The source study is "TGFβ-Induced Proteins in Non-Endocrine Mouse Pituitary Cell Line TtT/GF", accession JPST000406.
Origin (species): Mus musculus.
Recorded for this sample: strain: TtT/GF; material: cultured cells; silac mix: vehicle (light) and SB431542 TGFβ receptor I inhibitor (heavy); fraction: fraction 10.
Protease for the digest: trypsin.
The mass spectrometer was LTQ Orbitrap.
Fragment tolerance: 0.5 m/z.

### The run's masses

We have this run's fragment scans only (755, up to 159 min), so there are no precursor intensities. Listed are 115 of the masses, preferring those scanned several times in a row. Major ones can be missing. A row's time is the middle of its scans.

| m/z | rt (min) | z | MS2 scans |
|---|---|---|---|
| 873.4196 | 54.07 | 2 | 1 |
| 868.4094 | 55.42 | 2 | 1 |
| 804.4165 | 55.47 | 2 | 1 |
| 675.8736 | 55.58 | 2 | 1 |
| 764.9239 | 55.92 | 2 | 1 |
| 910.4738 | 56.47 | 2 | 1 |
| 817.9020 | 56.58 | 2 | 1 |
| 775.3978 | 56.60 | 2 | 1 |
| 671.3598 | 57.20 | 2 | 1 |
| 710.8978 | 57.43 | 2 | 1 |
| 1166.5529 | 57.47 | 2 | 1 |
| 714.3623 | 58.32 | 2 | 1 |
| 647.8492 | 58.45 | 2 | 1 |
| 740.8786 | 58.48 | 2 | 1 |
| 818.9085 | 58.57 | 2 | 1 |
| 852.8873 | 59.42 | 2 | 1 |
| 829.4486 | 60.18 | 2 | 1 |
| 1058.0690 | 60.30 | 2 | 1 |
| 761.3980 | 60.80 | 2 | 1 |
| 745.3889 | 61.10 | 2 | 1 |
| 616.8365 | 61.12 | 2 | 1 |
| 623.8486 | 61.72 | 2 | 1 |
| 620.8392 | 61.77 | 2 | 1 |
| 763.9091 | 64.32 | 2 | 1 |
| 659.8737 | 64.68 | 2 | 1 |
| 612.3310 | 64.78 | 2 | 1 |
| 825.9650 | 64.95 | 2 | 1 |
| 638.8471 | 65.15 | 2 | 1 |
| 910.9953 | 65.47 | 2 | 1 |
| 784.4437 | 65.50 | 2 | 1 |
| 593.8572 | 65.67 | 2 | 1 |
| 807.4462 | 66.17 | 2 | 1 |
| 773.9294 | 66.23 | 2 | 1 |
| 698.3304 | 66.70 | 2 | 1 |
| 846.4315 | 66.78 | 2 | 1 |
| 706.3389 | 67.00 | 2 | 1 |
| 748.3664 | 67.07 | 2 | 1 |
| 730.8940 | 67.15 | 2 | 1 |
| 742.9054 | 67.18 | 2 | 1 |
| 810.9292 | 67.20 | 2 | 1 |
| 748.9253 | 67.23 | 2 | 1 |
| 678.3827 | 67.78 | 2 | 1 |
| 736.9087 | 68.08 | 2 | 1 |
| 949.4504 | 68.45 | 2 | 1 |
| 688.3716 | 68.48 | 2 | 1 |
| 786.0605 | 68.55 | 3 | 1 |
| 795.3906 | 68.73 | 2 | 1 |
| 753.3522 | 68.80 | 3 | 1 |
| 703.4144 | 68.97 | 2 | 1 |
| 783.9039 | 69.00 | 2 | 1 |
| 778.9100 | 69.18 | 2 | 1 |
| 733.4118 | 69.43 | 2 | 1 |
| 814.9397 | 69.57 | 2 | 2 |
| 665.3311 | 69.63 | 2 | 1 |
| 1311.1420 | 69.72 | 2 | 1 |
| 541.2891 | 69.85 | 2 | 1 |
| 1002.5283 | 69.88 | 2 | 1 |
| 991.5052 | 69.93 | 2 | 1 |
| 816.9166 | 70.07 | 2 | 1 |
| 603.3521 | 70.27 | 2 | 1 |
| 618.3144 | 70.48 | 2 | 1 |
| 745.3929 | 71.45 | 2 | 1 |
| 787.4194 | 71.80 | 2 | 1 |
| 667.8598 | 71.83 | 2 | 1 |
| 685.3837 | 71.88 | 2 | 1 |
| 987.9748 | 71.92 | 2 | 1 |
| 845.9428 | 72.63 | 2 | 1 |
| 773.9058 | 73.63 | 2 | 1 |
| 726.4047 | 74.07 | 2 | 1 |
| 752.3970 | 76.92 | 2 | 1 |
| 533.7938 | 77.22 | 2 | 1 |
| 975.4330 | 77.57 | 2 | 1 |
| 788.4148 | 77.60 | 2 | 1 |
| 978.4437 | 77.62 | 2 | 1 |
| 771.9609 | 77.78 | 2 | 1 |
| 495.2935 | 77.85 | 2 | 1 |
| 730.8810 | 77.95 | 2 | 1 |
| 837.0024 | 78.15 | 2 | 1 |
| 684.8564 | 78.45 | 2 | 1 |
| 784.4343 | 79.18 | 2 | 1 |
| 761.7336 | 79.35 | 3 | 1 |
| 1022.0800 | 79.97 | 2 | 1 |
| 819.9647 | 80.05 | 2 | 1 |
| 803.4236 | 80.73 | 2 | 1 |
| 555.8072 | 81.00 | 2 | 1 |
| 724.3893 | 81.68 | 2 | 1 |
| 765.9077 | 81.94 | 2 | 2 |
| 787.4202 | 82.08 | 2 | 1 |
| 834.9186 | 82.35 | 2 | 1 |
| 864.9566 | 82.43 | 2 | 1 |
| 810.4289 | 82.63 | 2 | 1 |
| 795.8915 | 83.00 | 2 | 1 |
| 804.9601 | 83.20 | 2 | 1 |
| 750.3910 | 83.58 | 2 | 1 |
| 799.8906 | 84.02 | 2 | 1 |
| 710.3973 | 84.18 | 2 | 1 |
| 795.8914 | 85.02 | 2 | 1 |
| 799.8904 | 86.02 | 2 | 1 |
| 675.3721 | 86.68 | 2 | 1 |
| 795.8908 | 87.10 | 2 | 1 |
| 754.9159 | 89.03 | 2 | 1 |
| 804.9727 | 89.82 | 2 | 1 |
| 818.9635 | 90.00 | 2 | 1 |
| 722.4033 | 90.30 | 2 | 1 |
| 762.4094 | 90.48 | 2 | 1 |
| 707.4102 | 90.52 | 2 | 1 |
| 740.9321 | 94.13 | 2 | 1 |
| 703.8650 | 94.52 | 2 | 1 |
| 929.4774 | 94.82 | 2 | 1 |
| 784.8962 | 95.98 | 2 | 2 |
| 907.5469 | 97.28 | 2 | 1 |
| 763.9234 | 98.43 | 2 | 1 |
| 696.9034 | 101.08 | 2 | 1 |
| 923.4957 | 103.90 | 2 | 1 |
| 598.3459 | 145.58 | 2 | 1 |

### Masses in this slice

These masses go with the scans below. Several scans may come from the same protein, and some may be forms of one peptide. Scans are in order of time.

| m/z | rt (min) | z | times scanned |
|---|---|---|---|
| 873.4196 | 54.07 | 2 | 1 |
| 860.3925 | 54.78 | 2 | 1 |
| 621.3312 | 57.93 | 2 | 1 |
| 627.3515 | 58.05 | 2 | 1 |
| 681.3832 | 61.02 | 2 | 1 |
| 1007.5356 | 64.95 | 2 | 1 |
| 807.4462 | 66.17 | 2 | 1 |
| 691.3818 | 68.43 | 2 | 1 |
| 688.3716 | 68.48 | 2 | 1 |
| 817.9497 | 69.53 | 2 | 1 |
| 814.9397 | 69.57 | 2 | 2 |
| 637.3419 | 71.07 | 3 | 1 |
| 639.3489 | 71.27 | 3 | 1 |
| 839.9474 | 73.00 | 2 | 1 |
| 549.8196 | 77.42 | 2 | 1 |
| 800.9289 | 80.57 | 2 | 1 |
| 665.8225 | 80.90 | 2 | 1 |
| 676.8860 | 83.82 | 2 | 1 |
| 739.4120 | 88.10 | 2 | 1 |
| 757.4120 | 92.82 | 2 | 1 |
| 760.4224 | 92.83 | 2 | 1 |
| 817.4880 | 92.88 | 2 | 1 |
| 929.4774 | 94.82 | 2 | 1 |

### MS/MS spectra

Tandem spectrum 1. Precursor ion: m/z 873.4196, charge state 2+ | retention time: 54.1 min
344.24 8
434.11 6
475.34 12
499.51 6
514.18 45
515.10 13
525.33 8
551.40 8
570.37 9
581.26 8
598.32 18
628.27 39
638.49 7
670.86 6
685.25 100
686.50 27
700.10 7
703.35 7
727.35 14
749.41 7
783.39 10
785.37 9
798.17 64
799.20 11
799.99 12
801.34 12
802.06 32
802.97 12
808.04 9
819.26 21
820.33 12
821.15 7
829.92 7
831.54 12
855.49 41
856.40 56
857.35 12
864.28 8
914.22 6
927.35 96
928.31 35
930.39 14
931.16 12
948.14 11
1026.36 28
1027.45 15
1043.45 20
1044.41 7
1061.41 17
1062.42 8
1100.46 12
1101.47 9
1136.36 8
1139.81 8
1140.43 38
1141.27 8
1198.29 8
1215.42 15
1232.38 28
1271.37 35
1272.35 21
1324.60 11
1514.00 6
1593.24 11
Identified fragments: 685.25 [y6], 927.35 [y8], 798.17 [y7], 514.18 [y4], 628.27 [y5], 1140.43 [y10], 1271.37 [y11], 928.31 [y8 isotope], 1026.36 [y9], 1232.38 [b12], 819.26 [b8], 1272.35 [y11 isotope], 1043.45 [b10-H2O], 1061.41 [b10], 1027.45 [y9 isotope], 1215.42 [b12-NH3], 930.39 [b9-H2O], 515.10 [y4 isotope], 820.33 [b8 isotope], 801.34 [b8-H2O], 1100.46 [b11-H2O], 948.14 [b9], 1324.60 [y12-H2O], 799.20 [y7 isotope], 1101.47 [b11-H2O isotope], 808.04 [y15 2+], 1141.27 [y10 isotope], 864.28 [precursor-H2O 2+], 1062.42 [b10 isotope], 703.35 [b7-NH3], 700.10 [y13 2+]
Putative peptide: MTNGAMNVEIGNPTYK[+6.0201] (prob. 99%)

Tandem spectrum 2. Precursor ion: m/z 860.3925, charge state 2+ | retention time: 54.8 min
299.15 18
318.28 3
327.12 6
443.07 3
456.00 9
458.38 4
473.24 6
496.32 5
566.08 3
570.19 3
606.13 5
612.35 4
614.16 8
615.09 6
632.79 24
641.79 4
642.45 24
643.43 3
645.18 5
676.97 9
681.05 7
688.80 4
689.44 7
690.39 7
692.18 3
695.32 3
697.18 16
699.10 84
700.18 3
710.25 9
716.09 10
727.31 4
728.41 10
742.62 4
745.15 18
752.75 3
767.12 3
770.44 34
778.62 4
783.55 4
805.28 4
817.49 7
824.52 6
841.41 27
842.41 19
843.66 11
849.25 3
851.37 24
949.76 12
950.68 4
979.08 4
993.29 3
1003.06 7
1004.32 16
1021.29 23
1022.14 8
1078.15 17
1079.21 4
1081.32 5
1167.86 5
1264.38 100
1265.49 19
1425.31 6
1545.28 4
Identified fragments: 1264.38 [y12], 699.10 [y7], 770.44 [y8], 841.41 [y9], 851.37 [precursor-H2O 2+], 632.79 [y12 2+], 642.45 [y6], 1021.29 [b8], 1265.49 [y12 isotope], 299.15 [a2], 1078.15 [b9], 1004.32 [y10], 697.18 [y13 2+], 716.09 [b5], 456.00 [b3], 1022.14 [b8 isotope], 681.05 [y7-H2O], 1425.31 [b12], 327.12 [b2], 1079.21 [b9 isotope], 643.43 [y6 isotope], 700.18 [y7 isotope], 993.29 [a8]
Putative peptide: YYEPYYAAGPSYGGR[+6.0201] (prob. 99%)

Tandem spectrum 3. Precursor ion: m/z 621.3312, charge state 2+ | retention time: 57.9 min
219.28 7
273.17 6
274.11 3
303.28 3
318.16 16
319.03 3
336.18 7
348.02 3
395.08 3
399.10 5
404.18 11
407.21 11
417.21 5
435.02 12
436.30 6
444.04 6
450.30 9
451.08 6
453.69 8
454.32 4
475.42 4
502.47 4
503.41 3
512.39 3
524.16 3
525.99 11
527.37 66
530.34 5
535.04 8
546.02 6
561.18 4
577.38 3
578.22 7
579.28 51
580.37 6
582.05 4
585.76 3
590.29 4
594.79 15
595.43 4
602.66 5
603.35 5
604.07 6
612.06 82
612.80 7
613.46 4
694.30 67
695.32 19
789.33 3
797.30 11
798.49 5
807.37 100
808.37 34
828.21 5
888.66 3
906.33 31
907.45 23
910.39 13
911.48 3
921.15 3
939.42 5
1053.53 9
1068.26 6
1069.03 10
Identified fragments: 807.37 [y6], 612.06 [precursor-H2O 2+], 694.30 [y5], 527.37 [y8 2+], 579.28 [y4], 808.37 [y6 isotope], 906.33 [y7], 907.45 [y7 isotope], 695.32 [y5 isotope], 318.16 [b3-H2O], 435.02 [b4], 407.21 [a4], 404.18 [y6 2+], 1053.53 [y8], 450.30 [y3], 453.69 [y7 2+], 336.18 [b3], 580.37 [y4 isotope], 530.34 [b5-H2O], 939.42 [b8], 417.21 [b4-H2O], 561.18 [y4-H2O], 303.28 [y2], 789.33 [y6-H2O]
Putative peptide: STFVLDEFKR (prob. 99%)

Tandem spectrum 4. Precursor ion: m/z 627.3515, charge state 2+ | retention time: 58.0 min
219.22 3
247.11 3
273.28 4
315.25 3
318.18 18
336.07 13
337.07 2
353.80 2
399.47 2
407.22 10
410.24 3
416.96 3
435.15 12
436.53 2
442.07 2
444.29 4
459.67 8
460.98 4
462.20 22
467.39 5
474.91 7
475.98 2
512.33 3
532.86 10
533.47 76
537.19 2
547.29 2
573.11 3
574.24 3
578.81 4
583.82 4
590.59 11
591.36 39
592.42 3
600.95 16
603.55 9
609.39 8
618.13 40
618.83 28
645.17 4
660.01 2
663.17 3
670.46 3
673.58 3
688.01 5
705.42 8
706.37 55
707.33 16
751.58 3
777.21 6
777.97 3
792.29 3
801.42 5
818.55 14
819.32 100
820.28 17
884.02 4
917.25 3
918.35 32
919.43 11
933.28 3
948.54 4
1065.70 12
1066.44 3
Against scan 3, the neutral mass is about 12.04 Da heavier. Recurring here: scan 3's b3 and b4. Shifted by that mass: that scan's y2 to 315.25, y3 to 462.20, y4 to 591.36, y5 to 706.37, y6 to 819.32.
Identified fragments: 819.32 [y6], 533.47 [y8 2+], 706.37 [y5], 618.13 [precursor-H2O 2+], 591.36 [y4], 918.35 [y7], 462.20 [y3], 318.18 [b3-H2O], 820.28 [y6 isotope], 707.33 [y5 isotope], 336.07 [b3], 1065.70 [y8], 435.15 [b4], 919.43 [y7 isotope], 407.22 [a4], 459.67 [y7 2+], 801.42 [y6-H2O], 645.17 [b6-H2O], 583.82 [y9 2+], 444.29 [y3-H2O], 315.25 [y2], 663.17 [b6], 592.42 [y4 isotope], 410.24 [y6 2+], 792.29 [b7], 353.80 [y5 2+]
Putative peptide: STFVLDEFK[+6.0201]R[+6.0201] (prob. 99%)

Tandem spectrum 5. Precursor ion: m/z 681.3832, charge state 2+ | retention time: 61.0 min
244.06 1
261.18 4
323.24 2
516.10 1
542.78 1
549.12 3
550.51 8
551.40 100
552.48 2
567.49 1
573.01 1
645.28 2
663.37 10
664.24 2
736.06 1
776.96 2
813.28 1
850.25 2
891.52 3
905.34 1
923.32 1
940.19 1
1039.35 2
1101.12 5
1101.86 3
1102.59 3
Identified fragments: 551.40 [y10 2+], 663.37 [y6], 550.51 [y5], 261.18 [b2], 1101.86 [y10], 891.52 [y8], 323.24 [y3], 664.24 [y6 isotope]
Putative peptide: MEPLNNLQVAVK[+6.0201] (prob. 99%)

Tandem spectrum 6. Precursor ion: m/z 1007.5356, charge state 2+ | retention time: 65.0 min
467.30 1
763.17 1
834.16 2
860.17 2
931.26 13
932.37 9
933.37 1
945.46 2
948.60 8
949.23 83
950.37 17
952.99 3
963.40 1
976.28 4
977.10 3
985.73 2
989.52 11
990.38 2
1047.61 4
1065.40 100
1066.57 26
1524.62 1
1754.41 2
Identified fragments: 1065.40 [y10], 949.23 [b8], 1066.57 [y10 isotope], 931.26 [b8-H2O], 932.37 [b8-H2O isotope], 1047.61 [y10-H2O], 834.16 [b7], 763.17 [b6], 1524.62 [y14]
Putative peptide: R[+6.0201]PTEIC[+57.0215]ADPQFIIGGATR[+6.0201] (prob. 90%)

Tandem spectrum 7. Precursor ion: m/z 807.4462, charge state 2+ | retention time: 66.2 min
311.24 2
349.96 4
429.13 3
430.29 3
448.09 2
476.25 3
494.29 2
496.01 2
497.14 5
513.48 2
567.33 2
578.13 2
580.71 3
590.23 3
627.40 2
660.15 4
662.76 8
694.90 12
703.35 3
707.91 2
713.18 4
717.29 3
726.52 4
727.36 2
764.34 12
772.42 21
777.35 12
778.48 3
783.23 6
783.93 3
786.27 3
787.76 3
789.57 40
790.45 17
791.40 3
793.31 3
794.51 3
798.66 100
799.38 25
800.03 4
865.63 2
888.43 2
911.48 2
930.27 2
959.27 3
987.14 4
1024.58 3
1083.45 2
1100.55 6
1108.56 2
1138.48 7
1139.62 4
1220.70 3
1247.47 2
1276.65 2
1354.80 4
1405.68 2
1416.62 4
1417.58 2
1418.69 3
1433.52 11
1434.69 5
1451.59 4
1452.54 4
Identified fragments: 798.66 [precursor-H2O 2+], 799.38 [precursor-NH3 2+], 1433.52 [b13], 1138.48 [y10], 1100.55 [b10], 497.14 [y4-NH3], 1451.59 [y13], 1139.62 [y10 isotope], 1452.54 [y13 isotope], 1416.62 [b13-NH3], 349.96 [y3-NH3], 476.25 [b4], 590.23 [b5], 1024.58 [y9], 703.35 [b6], 888.43 [b8], 627.40 [y5], 1247.47 [b11], 1417.58 [b13-NH3 isotope], 1083.45 [b10-NH3], 911.48 [y8], 448.09 [a4]
Putative peptide: R[+6.0201]PSENLGQVLFGER[+6.0201] (prob. 99%)

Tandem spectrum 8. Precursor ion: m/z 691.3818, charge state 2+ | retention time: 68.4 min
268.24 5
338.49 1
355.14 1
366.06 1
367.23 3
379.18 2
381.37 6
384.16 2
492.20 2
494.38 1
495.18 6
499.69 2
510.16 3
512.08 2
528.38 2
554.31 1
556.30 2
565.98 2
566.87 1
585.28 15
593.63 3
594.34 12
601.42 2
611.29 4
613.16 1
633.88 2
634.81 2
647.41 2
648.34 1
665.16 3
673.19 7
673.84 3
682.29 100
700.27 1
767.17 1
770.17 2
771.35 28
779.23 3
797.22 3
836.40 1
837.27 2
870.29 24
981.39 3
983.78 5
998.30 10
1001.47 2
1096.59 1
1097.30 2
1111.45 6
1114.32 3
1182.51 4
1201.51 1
Identified fragments: 771.35 [y7], 870.29 [y8], 585.28 [y5], 594.34 [b6-NH3], 998.30 [y9], 495.18 [b5-NH3], 381.37 [y3], 1111.45 [y10], 268.24 [y2], 611.29 [b6], 1182.51 [y11], 665.16 [b7-NH3], 797.22 [b8], 1114.32 [b11], 779.23 [b8-H2O], 367.23 [b4-NH3], 981.39 [y9-NH3], 510.16 [y4-H2O], 528.38 [y4]
Putative peptide: QAALQVADGFISR[+6.0201] (prob. 99%)

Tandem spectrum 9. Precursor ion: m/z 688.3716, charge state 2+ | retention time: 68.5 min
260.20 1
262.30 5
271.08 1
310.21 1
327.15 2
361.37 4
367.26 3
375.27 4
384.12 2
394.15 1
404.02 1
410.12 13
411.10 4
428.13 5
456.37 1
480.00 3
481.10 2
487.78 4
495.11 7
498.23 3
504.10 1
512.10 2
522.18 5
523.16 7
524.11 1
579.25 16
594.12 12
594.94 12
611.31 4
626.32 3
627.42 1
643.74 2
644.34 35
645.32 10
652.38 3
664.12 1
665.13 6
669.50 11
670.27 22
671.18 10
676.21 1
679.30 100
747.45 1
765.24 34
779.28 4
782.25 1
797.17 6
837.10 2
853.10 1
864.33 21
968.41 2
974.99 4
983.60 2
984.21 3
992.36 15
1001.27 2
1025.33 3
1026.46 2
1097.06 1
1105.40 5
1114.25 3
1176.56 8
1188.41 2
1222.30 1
Compared with scan 8, this peptide measures about 6.02 Da lighter. Shared peaks include that scan's b6 and b8. Shifted by that mass: that scan's y3 to 375.27, y4 to 522.18, y5 to 579.25, y7 to 765.24, y8 to 864.33.
Identified fragments: 679.30 [precursor-H2O 2+], 765.24 [y7], 864.33 [y8], 579.25 [y5], 992.36 [y9], 594.12 [b6-NH3], 1176.56 [y11], 495.11 [b5-NH3], 797.17 [b8], 522.18 [y4], 1105.40 [y10], 779.28 [b8-H2O], 375.27 [y3], 611.31 [b6], 512.10 [b5], 1001.27 [b10]
Putative peptide: QAALQVADGFISR (prob. 99%)

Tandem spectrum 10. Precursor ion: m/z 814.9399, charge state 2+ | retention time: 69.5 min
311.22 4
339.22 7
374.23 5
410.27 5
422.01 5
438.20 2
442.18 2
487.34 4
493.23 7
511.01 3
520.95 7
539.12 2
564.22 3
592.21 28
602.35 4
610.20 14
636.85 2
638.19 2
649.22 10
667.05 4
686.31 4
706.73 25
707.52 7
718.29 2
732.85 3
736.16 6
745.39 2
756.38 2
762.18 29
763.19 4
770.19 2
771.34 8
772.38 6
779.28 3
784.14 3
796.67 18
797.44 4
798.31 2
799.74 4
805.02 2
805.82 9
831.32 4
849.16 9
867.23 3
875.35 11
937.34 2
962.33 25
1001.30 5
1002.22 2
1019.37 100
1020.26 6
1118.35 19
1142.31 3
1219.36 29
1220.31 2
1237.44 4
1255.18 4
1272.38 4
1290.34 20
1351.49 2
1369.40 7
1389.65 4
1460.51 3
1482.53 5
Identified fragments: 1019.37 [y9], 762.18 [y6], 1219.36 [y11], 592.21 [b7-H2O], 962.33 [y8], 1290.34 [y12], 1118.35 [y10], 610.20 [b7], 875.35 [y7], 649.22 [b8-H2O], 805.82 [precursor-H2O 2+], 849.16 [b10-H2O], 1369.40 [b14], 493.23 [b6-H2O], 1020.26 [y9 isotope], 736.16 [b9-H2O], 1001.30 [y9-H2O], 1482.53 [b15], 763.19 [y6 isotope], 667.05 [b8], 1389.65 [y13], 1272.38 [y12-H2O], 1237.44 [b13-H2O], 511.01 [b6], 867.23 [b10], 1142.31 [b12], 779.28 [y15 2+], 1460.51 [y14], 1220.31 [y11 isotope], 1351.49 [b14-H2O]
Putative peptide: APAVATVGSIC[+57.0215]DLNLK (prob. 99%)

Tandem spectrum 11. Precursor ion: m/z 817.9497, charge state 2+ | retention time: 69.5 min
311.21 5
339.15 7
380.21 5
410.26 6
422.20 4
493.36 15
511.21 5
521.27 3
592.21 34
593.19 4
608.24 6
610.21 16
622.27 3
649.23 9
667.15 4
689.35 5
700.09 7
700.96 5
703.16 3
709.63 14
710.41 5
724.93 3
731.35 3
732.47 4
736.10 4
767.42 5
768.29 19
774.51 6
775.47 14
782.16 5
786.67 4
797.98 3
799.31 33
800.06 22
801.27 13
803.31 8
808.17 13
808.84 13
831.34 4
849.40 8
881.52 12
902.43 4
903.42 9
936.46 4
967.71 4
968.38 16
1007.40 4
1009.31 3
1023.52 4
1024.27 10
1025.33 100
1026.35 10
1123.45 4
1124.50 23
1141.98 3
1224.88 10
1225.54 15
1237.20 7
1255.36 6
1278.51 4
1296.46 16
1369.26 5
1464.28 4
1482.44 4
Relative to scan 10, this peptide measures about 6.02 Da heavier. Recurring here: scan 10's b6, b7 and b8. Moved by the same mass: that scan's y6 to 768.29, y7 to 881.52, y8 to 968.38, y9 to 1025.33, y10 to 1124.50.
Identified fragments: 1025.33 [y9], 592.21 [b7-H2O], 1124.50 [y10], 768.29 [y6], 968.38 [y8], 610.21 [b7], 1296.46 [y12], 493.36 [y4], 1225.54 [y11], 808.84 [precursor-H2O 2+], 881.52 [y7], 1026.35 [y9 isotope], 649.23 [b8-H2O], 849.40 [b10-H2O], 339.15 [b4], 410.26 [b5], 608.24 [y5], 380.21 [y3], 511.21 [b6], 311.21 [a4], 1007.40 [y9-H2O], 667.15 [b8], 1278.51 [y12-H2O]
Putative peptide: APAVATVGSIC[+57.0215]DLNLK[+6.0201] (prob. 99%)

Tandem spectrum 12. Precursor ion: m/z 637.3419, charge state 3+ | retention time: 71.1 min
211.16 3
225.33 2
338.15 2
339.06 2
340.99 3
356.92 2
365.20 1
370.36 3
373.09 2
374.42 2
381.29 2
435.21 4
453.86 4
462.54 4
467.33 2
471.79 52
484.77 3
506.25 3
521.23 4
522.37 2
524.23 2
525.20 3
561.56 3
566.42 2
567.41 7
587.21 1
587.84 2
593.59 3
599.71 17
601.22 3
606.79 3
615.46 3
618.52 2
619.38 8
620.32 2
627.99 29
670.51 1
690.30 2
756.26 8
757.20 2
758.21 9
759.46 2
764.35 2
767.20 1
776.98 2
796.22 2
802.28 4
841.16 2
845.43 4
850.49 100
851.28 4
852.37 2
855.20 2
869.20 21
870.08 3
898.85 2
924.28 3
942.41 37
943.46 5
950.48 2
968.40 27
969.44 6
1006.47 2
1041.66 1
Identified fragments: 850.49 [y15 2+], 471.79 [y8 2+], 942.41 [y8], 968.40 [b9], 869.20 [b8], 599.71 [y16 3+], 758.21 [y6], 756.26 [b7], 969.44 [b9 isotope], 943.46 [y8 isotope], 521.23 [y9 2+], 435.21 [b8 2+], 845.43 [y7], 870.08 [b8 isotope], 211.16 [b2], 484.77 [b9 2+], 898.85 [y16 2+], 381.29 [y3], 757.20 [b7 isotope]
Putative peptide: LPPGEYVLVPSTFEPHK (prob. 99%)

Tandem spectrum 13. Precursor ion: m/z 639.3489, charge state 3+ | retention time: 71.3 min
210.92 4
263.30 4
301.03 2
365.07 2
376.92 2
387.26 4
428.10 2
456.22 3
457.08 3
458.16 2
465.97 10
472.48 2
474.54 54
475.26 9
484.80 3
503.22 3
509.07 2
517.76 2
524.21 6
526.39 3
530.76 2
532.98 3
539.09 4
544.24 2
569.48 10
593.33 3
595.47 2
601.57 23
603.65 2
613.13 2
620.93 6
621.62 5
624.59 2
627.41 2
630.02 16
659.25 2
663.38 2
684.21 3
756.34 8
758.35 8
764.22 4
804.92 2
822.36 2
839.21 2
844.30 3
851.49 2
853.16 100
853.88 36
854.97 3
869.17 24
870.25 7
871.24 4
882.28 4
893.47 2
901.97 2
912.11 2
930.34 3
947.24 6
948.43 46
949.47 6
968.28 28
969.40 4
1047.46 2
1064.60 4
Compared with scan 12, this peptide measures about 6.02 Da heavier. The peaks in common include scan 12's b2, b8, b9 and b9 2+. Shifted by that mass, divided by the ion's charge: scan 12's y3 to 387.26, y6 to 764.22, y8 to 948.43, y8 2+ to 474.54, y15 2+ to 853.16.
Identified fragments: 853.16 [y15 2+], 474.54 [y8 2+], 948.43 [y8], 968.28 [b9], 869.17 [b8], 601.57 [y16 3+], 630.02 [y11 2+], 569.48 [y15 3+], 870.25 [b8 isotope], 949.47 [y8 isotope], 969.40 [b9 isotope], 882.28 [b16 2+], 387.26 [y3], 210.92 [b2], 764.22 [y6], 484.80 [b9 2+]
Putative peptide: LPPGEYVLVPSTFEPHK[+6.0201] (prob. 99%)

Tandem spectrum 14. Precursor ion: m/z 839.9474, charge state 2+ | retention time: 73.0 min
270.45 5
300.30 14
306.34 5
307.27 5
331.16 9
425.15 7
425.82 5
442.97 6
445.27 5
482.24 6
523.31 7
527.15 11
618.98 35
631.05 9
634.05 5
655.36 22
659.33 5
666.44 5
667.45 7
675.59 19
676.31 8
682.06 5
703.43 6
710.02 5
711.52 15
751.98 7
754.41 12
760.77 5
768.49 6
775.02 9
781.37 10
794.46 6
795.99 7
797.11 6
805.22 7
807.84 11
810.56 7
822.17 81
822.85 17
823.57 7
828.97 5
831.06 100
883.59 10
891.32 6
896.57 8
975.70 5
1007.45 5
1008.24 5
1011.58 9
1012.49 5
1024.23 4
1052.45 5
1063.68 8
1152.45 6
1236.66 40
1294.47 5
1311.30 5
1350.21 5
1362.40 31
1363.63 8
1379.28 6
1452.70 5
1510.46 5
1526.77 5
Identified fragments: 831.06 [precursor-H2O 2+], 1236.66 [y10], 618.98 [y10 2+], 655.36 [y5], 300.30 [y2], 754.41 [y6], 527.15 [y4], 883.59 [y7], 1011.58 [y8], 676.31 [y11 2+], 523.31 [b5-NH3], 425.15 [b4-H2O], 768.49 [a7], 1152.45 [b10], 1007.45 [b9-NH3], 1526.77 [b13], 1012.49 [y8 isotope]
Putative peptide: QLSNPQQEVQNIFK[+6.0201] (prob. 99%)

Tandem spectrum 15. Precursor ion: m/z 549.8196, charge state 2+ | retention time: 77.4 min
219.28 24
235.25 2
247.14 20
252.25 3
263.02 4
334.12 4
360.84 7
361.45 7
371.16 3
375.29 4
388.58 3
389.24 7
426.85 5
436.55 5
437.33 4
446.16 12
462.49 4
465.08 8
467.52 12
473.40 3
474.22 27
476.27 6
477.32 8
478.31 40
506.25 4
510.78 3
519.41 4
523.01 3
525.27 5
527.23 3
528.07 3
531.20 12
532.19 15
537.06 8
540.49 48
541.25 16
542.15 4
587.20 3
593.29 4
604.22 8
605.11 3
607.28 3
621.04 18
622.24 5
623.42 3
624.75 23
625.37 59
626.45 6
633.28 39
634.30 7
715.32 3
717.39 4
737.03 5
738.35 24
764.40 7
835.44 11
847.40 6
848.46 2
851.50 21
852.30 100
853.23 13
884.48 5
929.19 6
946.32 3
Identified fragments: 852.30 [y7], 625.37 [y5], 540.49 [precursor-H2O 2+], 478.31 [y4], 474.22 [b4], 738.35 [y6], 219.28 [a2], 247.14 [b2], 621.04 [b5], 853.23 [y7 isotope], 446.16 [a4], 835.44 [y7-NH3], 604.22 [b5-NH3], 847.40 [b7], 626.45 [y5 isotope], 946.32 [b8], 607.28 [y5-H2O], 252.25 [y2], 605.11 [b5-NH3 isotope], 848.46 [b7 isotope]
Putative peptide: FVNLFPEVK[+6.0201] (prob. 99%)

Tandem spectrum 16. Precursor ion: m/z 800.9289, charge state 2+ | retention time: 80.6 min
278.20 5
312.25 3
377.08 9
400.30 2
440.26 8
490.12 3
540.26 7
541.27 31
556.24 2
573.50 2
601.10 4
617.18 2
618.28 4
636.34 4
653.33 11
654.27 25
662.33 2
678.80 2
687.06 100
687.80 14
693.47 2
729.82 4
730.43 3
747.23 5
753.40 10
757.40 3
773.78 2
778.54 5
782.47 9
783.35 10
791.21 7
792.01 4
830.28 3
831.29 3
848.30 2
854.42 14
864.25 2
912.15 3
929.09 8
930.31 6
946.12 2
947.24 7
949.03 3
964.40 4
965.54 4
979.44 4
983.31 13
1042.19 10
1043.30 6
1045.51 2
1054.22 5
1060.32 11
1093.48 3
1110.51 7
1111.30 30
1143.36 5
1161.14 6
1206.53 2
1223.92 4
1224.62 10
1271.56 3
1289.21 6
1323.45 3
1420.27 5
Identified fragments: 541.27 [y4], 1111.30 [y10], 654.27 [y5], 854.42 [y7], 983.31 [y8], 1060.32 [b10], 653.33 [y12-H2O 2+], 1224.62 [y11], 753.40 [y6], 377.08 [b3], 440.26 [y3], 947.24 [b9], 747.23 [b7], 1143.36 [b11-H2O], 278.20 [b2], 636.34 [y5-H2O], 601.10 [b6-NH3], 618.28 [b6], 1093.48 [y10-H2O], 831.29 [b8-NH3], 312.25 [y2], 830.28 [b8-H2O], 490.12 [b4], 1271.56 [b12-H2O], 848.30 [b8], 1206.53 [y11-H2O], 556.24 [y10 2+]
Putative peptide: YNVLGAETVLTQMR[+6.0201] (prob. 99%)

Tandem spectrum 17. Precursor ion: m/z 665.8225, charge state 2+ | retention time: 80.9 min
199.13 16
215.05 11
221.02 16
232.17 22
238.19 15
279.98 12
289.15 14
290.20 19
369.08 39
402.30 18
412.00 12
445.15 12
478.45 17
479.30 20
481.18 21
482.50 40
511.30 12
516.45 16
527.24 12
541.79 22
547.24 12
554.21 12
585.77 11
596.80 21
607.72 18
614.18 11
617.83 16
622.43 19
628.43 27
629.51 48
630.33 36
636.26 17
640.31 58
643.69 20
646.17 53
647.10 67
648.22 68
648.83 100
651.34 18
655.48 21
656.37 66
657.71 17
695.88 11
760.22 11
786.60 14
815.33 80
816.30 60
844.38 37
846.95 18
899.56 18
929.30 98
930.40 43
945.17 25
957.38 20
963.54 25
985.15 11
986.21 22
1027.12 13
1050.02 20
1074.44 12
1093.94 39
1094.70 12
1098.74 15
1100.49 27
Identified fragments: 929.30 [y8], 815.33 [y7], 656.37 [precursor-H2O 2+], 930.40 [y8 isotope], 482.50 [y4], 369.08 [y3], 232.17 [b2], 651.34 [y6-NH3], 402.30 [b4], 516.45 [b5], 238.19 [y2], 289.15 [b3]
Putative peptide: AC[+57.0215]GLNFADLMGR[+6.0201] (prob. 99%)

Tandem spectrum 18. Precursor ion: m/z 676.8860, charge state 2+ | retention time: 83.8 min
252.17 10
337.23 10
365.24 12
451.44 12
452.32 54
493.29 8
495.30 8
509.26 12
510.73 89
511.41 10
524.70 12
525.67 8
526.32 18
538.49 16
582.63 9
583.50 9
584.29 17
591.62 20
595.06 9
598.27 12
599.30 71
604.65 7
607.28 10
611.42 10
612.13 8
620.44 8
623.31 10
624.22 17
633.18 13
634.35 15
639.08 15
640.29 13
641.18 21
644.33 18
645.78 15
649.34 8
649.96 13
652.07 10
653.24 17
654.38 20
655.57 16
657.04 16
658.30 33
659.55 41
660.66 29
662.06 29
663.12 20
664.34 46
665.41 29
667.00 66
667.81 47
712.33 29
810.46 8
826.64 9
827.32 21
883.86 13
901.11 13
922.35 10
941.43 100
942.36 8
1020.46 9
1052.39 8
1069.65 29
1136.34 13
Identified fragments: 941.43 [y8], 599.30 [y5], 452.32 [y4], 712.33 [y6], 1069.65 [y9], 827.32 [y7], 641.18 [b6], 526.32 [b5], 624.22 [b6-NH3], 365.24 [y3], 509.26 [b5-NH3], 252.17 [y2], 623.31 [b6-H2O], 620.44 [y11 2+], 942.36 [y8 isotope], 1052.39 [y9-NH3]
Putative peptide: LGLQNDLFSLAR[+6.0201] (prob. 99%)

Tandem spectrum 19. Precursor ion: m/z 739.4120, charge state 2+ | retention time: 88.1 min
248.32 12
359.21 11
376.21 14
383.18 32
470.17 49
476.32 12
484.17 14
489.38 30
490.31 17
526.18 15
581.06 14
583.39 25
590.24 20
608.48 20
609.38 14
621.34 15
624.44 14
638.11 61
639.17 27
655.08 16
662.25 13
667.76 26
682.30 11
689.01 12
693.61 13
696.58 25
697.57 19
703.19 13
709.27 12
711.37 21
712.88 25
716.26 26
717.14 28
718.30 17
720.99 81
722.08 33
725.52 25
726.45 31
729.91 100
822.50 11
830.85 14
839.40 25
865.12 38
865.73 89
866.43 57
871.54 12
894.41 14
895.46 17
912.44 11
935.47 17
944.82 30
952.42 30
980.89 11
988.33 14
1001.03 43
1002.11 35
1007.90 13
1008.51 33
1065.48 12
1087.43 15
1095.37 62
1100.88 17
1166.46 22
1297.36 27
Identified fragments: 470.17 [y4], 1008.51 [b9], 383.18 [y3], 952.42 [y8], 583.39 [y5], 839.40 [y7], 1166.46 [b11], 711.37 [y6], 935.47 [y8-NH3], 895.46 [b8], 526.18 [b5], 621.34 [b6-H2O], 1065.48 [y9]
Putative peptide: DSPLLLQQISAMR[+6.0201] (prob. 99%)

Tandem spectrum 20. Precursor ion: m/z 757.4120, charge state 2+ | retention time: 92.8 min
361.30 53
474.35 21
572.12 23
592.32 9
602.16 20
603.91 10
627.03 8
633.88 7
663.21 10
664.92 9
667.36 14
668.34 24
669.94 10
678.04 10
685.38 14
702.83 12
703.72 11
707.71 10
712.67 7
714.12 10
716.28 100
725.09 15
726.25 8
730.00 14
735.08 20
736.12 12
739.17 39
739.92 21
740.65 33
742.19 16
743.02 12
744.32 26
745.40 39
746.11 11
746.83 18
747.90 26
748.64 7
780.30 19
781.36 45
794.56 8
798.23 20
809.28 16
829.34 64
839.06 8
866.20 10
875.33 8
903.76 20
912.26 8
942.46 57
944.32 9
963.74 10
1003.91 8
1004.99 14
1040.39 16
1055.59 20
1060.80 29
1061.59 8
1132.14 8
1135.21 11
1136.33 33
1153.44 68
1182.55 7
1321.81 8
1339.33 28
Identified fragments: 716.28 [y5], 1153.44 [b10], 829.34 [y6], 942.46 [y7], 361.30 [y2], 781.36 [b7-NH3], 668.34 [b6-NH3], 572.12 [b5], 474.35 [y3], 798.23 [b7], 602.16 [y4], 1055.59 [y8], 780.30 [b7-H2O], 1040.39 [b9], 667.36 [b6-H2O], 685.38 [b6], 592.32 [y9 2+], 912.26 [b8], 1321.81 [b11-H2O], 633.88 [y10-H2O 2+]
Putative peptide: DNTQLLINQLWR (prob. 99%)

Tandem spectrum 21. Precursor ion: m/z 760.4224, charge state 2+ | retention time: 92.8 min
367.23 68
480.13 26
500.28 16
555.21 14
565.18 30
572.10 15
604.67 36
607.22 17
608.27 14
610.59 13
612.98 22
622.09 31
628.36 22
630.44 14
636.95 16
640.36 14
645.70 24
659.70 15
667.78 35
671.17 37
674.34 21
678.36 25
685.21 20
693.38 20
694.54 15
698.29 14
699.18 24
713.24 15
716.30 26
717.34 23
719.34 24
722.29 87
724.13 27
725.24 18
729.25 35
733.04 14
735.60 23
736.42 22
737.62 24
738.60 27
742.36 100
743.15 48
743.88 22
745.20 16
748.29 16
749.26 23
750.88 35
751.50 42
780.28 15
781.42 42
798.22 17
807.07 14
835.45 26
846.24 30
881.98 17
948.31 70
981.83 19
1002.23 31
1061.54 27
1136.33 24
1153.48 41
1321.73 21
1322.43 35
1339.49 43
Against scan 20, this peptide measures about 6.02 Da heavier. The peaks in common include scan 20's b5, b6, b7 and b10. Moved by the same mass: scan 20's y2 to 367.23, y3 to 480.13, y5 to 722.29, y6 to 835.45, y7 to 948.31.
Identified fragments: 722.29 [y5], 948.31 [y7], 367.23 [y2], 1339.49 [b11], 751.50 [precursor-H2O 2+], 1153.48 [b10], 1061.54 [y8], 835.45 [y6], 480.13 [y3], 685.21 [b6], 798.22 [b7], 780.28 [b7-H2O], 572.10 [b5], 555.21 [b5-NH3]
Putative peptide: DNTQLLINQLWR[+6.0201] (prob. 99%)

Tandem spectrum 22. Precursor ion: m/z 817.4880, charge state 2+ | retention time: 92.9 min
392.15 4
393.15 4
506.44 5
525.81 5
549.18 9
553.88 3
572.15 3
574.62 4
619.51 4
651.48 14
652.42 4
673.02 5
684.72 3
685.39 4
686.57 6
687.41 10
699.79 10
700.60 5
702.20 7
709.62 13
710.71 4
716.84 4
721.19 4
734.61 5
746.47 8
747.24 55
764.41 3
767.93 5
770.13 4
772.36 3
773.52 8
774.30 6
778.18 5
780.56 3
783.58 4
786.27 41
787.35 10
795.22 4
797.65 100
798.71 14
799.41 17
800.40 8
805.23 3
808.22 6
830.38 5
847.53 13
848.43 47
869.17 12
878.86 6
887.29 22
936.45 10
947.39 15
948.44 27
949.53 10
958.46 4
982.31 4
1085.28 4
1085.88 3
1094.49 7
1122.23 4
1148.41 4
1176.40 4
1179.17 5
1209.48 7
Identified fragments: 747.24 [y7], 848.43 [y8], 786.27 [b7], 887.29 [b8], 947.39 [y9], 687.41 [b6], 787.35 [b7 isotope], 549.18 [y5], 1094.49 [y10], 1209.48 [y11], 830.38 [y8-H2O]
Putative peptide: VLVLDFVTPTPLGTR[+6.0201] (prob. 99%)

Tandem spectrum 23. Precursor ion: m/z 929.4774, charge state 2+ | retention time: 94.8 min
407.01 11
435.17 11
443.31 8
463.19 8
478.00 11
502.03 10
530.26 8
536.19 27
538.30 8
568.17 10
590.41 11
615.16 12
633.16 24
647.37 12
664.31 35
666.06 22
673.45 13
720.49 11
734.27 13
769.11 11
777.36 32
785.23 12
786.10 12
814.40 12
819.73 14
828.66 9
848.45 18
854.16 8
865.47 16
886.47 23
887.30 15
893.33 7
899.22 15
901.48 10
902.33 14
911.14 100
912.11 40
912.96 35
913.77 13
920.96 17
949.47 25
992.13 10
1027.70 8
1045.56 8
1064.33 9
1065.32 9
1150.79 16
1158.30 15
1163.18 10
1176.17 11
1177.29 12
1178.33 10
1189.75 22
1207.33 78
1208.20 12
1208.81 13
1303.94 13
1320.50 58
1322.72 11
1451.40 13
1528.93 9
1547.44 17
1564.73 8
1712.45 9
Identified fragments: 1207.33 [y11], 1320.50 [y12], 664.31 [y5], 777.36 [y6], 536.19 [y4], 949.47 [y8], 633.16 [b6-H2O], 848.45 [y7], 734.27 [y13 2+], 647.37 [y5-NH3], 1208.20 [y11 isotope], 1322.72 [b13], 1064.33 [b11-NH3], 828.66 [y15 2+], 1564.73 [b15], 538.30 [b5]
Putative peptide: MASTFIGNSTAIQELFK (prob. 40%)

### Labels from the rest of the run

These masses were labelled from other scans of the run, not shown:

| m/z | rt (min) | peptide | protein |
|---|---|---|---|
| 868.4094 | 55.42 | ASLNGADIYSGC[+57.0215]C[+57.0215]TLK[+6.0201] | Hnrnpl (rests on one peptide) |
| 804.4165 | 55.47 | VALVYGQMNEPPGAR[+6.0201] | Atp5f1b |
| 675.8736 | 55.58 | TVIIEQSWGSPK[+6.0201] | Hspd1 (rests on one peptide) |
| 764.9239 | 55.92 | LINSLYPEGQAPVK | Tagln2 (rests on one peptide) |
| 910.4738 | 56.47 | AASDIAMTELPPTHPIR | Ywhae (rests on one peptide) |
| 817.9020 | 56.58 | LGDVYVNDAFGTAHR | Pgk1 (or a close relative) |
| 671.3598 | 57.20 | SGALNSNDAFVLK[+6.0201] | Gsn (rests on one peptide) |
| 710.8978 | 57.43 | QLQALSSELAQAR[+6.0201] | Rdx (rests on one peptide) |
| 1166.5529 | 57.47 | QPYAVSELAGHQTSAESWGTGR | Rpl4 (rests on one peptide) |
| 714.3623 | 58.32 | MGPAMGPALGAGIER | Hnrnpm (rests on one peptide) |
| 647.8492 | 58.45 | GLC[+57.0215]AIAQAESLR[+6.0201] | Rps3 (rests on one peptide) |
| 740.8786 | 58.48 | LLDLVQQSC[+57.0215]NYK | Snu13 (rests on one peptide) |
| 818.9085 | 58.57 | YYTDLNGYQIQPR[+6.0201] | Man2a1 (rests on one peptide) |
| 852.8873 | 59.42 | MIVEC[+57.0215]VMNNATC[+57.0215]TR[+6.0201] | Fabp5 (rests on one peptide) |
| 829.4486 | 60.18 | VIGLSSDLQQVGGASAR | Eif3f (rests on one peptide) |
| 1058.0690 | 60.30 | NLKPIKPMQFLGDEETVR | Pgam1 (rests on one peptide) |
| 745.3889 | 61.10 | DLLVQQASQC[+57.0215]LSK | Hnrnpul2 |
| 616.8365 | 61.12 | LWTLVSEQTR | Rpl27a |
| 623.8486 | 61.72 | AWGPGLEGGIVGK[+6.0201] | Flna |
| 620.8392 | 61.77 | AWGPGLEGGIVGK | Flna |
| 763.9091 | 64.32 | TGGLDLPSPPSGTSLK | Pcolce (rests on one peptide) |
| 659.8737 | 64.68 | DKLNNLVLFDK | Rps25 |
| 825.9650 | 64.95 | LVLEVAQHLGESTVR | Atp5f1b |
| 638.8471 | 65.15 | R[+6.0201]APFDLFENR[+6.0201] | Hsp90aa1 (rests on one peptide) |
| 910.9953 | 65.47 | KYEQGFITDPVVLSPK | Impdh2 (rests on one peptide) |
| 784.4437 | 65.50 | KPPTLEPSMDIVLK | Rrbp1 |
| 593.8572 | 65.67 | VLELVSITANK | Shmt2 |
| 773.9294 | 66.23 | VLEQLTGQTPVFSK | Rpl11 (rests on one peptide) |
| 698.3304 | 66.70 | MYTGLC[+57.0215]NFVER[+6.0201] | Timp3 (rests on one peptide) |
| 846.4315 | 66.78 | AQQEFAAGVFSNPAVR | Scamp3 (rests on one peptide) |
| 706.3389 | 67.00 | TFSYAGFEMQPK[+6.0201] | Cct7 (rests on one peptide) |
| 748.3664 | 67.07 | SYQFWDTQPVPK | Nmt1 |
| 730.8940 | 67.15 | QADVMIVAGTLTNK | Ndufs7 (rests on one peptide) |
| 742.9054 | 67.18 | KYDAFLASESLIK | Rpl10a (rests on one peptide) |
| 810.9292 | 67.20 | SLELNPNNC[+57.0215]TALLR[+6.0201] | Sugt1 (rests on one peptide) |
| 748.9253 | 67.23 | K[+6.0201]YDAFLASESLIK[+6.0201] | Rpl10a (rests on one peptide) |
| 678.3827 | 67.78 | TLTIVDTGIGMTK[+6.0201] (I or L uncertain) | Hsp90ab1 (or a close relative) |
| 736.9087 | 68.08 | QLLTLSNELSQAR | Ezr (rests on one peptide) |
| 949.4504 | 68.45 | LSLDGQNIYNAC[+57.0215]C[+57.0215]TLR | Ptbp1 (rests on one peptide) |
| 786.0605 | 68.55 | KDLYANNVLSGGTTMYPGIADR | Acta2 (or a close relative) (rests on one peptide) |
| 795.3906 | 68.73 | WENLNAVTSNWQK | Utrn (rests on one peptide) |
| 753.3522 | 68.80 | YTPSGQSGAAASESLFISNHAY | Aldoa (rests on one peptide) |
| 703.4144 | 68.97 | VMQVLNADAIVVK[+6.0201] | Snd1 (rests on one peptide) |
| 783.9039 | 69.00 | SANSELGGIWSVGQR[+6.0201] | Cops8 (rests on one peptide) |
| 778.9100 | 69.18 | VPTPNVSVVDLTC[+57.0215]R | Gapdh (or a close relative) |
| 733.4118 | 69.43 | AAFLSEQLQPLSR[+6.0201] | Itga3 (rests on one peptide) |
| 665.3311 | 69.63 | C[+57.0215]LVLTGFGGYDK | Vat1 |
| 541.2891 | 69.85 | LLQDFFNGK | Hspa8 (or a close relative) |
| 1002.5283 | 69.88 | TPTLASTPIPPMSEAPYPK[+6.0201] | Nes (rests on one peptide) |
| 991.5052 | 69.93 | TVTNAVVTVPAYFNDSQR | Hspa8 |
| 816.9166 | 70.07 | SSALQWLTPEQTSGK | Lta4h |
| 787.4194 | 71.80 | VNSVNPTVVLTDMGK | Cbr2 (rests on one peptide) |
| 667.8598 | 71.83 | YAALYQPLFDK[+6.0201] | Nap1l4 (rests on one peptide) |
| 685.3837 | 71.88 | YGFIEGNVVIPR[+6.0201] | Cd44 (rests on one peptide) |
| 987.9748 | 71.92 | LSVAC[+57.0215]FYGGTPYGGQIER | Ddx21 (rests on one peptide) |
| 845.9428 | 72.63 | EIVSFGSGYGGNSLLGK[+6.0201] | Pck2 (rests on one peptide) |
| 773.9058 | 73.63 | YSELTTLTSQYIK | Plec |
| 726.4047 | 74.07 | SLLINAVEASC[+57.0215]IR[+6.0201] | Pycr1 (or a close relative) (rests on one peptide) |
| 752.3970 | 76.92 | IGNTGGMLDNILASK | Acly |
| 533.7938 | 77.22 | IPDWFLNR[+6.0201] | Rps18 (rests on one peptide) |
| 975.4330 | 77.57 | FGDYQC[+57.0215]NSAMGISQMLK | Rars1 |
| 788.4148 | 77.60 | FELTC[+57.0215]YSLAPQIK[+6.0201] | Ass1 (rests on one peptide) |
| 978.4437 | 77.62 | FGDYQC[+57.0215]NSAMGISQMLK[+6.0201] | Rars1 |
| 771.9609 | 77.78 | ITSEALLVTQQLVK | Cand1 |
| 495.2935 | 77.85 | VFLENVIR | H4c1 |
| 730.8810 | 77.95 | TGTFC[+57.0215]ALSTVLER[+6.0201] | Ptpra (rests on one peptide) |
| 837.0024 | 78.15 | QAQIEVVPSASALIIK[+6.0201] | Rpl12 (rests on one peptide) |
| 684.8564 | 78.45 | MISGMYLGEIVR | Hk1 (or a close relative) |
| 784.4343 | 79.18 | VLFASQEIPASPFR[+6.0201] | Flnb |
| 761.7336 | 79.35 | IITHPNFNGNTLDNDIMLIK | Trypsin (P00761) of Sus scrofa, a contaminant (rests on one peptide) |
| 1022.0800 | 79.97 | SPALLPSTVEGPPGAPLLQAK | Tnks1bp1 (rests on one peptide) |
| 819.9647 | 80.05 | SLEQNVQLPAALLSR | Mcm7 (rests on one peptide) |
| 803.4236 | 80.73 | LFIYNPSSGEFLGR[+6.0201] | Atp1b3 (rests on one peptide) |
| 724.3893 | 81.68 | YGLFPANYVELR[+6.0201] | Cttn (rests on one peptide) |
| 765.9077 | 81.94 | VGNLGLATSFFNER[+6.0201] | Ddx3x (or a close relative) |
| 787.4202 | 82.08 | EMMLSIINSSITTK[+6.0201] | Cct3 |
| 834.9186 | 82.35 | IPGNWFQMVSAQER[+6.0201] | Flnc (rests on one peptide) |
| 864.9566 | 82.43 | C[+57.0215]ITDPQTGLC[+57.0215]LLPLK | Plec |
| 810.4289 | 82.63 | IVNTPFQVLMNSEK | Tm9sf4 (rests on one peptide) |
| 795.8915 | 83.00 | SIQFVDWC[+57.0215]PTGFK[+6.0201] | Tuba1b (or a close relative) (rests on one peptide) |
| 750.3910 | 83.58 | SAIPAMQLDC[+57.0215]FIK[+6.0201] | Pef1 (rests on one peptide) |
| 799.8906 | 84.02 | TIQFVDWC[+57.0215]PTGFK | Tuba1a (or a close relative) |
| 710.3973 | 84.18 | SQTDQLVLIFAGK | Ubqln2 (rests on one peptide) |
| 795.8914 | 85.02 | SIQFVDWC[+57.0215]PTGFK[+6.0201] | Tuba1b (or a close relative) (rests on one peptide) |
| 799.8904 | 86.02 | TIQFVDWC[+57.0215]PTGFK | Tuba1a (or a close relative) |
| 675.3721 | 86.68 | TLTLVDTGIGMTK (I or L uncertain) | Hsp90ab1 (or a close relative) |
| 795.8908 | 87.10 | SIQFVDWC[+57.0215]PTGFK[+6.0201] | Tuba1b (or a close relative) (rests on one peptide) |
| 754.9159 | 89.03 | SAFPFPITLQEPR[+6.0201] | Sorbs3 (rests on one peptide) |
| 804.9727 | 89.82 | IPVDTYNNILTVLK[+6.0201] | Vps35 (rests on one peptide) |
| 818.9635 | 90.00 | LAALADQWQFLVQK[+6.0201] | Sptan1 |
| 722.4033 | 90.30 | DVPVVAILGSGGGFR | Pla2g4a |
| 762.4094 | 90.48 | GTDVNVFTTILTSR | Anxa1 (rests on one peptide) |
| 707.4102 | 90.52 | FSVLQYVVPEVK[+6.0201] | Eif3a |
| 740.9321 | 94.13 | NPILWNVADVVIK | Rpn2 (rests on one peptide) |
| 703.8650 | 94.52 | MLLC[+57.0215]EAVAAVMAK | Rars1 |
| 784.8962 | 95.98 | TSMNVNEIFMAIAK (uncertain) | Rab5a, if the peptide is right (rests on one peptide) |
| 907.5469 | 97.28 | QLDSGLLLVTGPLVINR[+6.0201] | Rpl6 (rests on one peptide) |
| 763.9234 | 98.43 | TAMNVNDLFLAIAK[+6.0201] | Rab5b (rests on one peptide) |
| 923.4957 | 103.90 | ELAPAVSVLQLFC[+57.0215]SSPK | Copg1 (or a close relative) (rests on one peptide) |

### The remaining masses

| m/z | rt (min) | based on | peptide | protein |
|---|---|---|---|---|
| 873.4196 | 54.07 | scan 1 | MTNGAMNVEIGNPTYK[+6.0201] | Lrp1 |
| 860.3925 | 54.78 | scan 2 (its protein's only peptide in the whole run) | YYEPYYAAGPSYGGR[+6.0201] | Lpp (rests on one peptide) |
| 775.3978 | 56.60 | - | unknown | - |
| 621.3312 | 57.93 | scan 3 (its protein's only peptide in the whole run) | STFVLDEFKR | Eef1g (rests on one peptide) |
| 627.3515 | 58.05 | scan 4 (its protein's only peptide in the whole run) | STFVLDEFK[+6.0201]R[+6.0201] | Eef1g (rests on one peptide) |
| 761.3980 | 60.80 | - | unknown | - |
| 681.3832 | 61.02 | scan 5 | MEPLNNLQVAVK[+6.0201] | Ap2b1 (or a close relative) |
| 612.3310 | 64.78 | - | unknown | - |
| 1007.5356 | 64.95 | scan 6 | R[+6.0201]PTEIC[+57.0215]ADPQFIIGGATR[+6.0201] | Capn2 |
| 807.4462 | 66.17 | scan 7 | R[+6.0201]PSENLGQVLFGER[+6.0201] | Tm9sf2 |
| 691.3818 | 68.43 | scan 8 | QAALQVADGFISR[+6.0201] | Capg |
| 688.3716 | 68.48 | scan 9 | QAALQVADGFISR | Capg |
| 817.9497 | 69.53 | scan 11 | APAVATVGSIC[+57.0215]DLNLK[+6.0201] | Flnb |
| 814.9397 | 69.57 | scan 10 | APAVATVGSIC[+57.0215]DLNLK | Flnb |
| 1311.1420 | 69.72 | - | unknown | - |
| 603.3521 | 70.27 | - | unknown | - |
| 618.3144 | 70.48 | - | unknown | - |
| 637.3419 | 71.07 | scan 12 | LPPGEYVLVPSTFEPHK | Capn2 |
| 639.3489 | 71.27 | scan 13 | LPPGEYVLVPSTFEPHK[+6.0201] | Capn2 |
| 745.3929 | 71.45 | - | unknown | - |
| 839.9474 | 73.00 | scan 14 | QLSNPQQEVQNIFK[+6.0201] | Ap2a2 |
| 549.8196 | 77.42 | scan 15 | FVNLFPEVK[+6.0201] | Ap2a2 |
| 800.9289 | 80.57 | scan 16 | YNVLGAETVLTQMR[+6.0201] | Hnrnpul2 |
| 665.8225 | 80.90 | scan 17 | AC[+57.0215]GLNFADLMGR[+6.0201] | Vat1 |
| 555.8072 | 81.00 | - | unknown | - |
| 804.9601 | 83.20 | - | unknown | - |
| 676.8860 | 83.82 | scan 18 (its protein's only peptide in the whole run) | LGLQNDLFSLAR[+6.0201] | Npepps (rests on one peptide) |
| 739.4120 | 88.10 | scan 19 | DSPLLLQQISAMR[+6.0201] | Dctn1 |
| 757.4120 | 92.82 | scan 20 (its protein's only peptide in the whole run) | DNTQLLINQLWR | Rrs1 (rests on one peptide) |
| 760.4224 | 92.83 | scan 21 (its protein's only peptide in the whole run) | DNTQLLINQLWR[+6.0201] | Rrs1 (rests on one peptide) |
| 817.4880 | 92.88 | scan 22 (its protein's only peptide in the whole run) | VLVLDFVTPTPLGTR[+6.0201] | Txnrd1 (rests on one peptide) |
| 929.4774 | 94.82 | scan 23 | MASTFIGNSTAIQELFK (only a guess) | - |
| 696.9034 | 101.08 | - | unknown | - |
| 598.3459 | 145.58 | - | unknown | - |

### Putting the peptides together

- Scans 6, 12 and 13: 2 peptides of Calpain-2 catalytic subunit (Capn2, O08529). These scans cover residues 77-94 and 477-493 of its 700 residues.
- Scans 14 and 15: 2 peptides of AP-2 complex subunit alpha-2 (Ap2a2, P17427). These scans cover residues 547-555 and 842-855 of its 938 residues.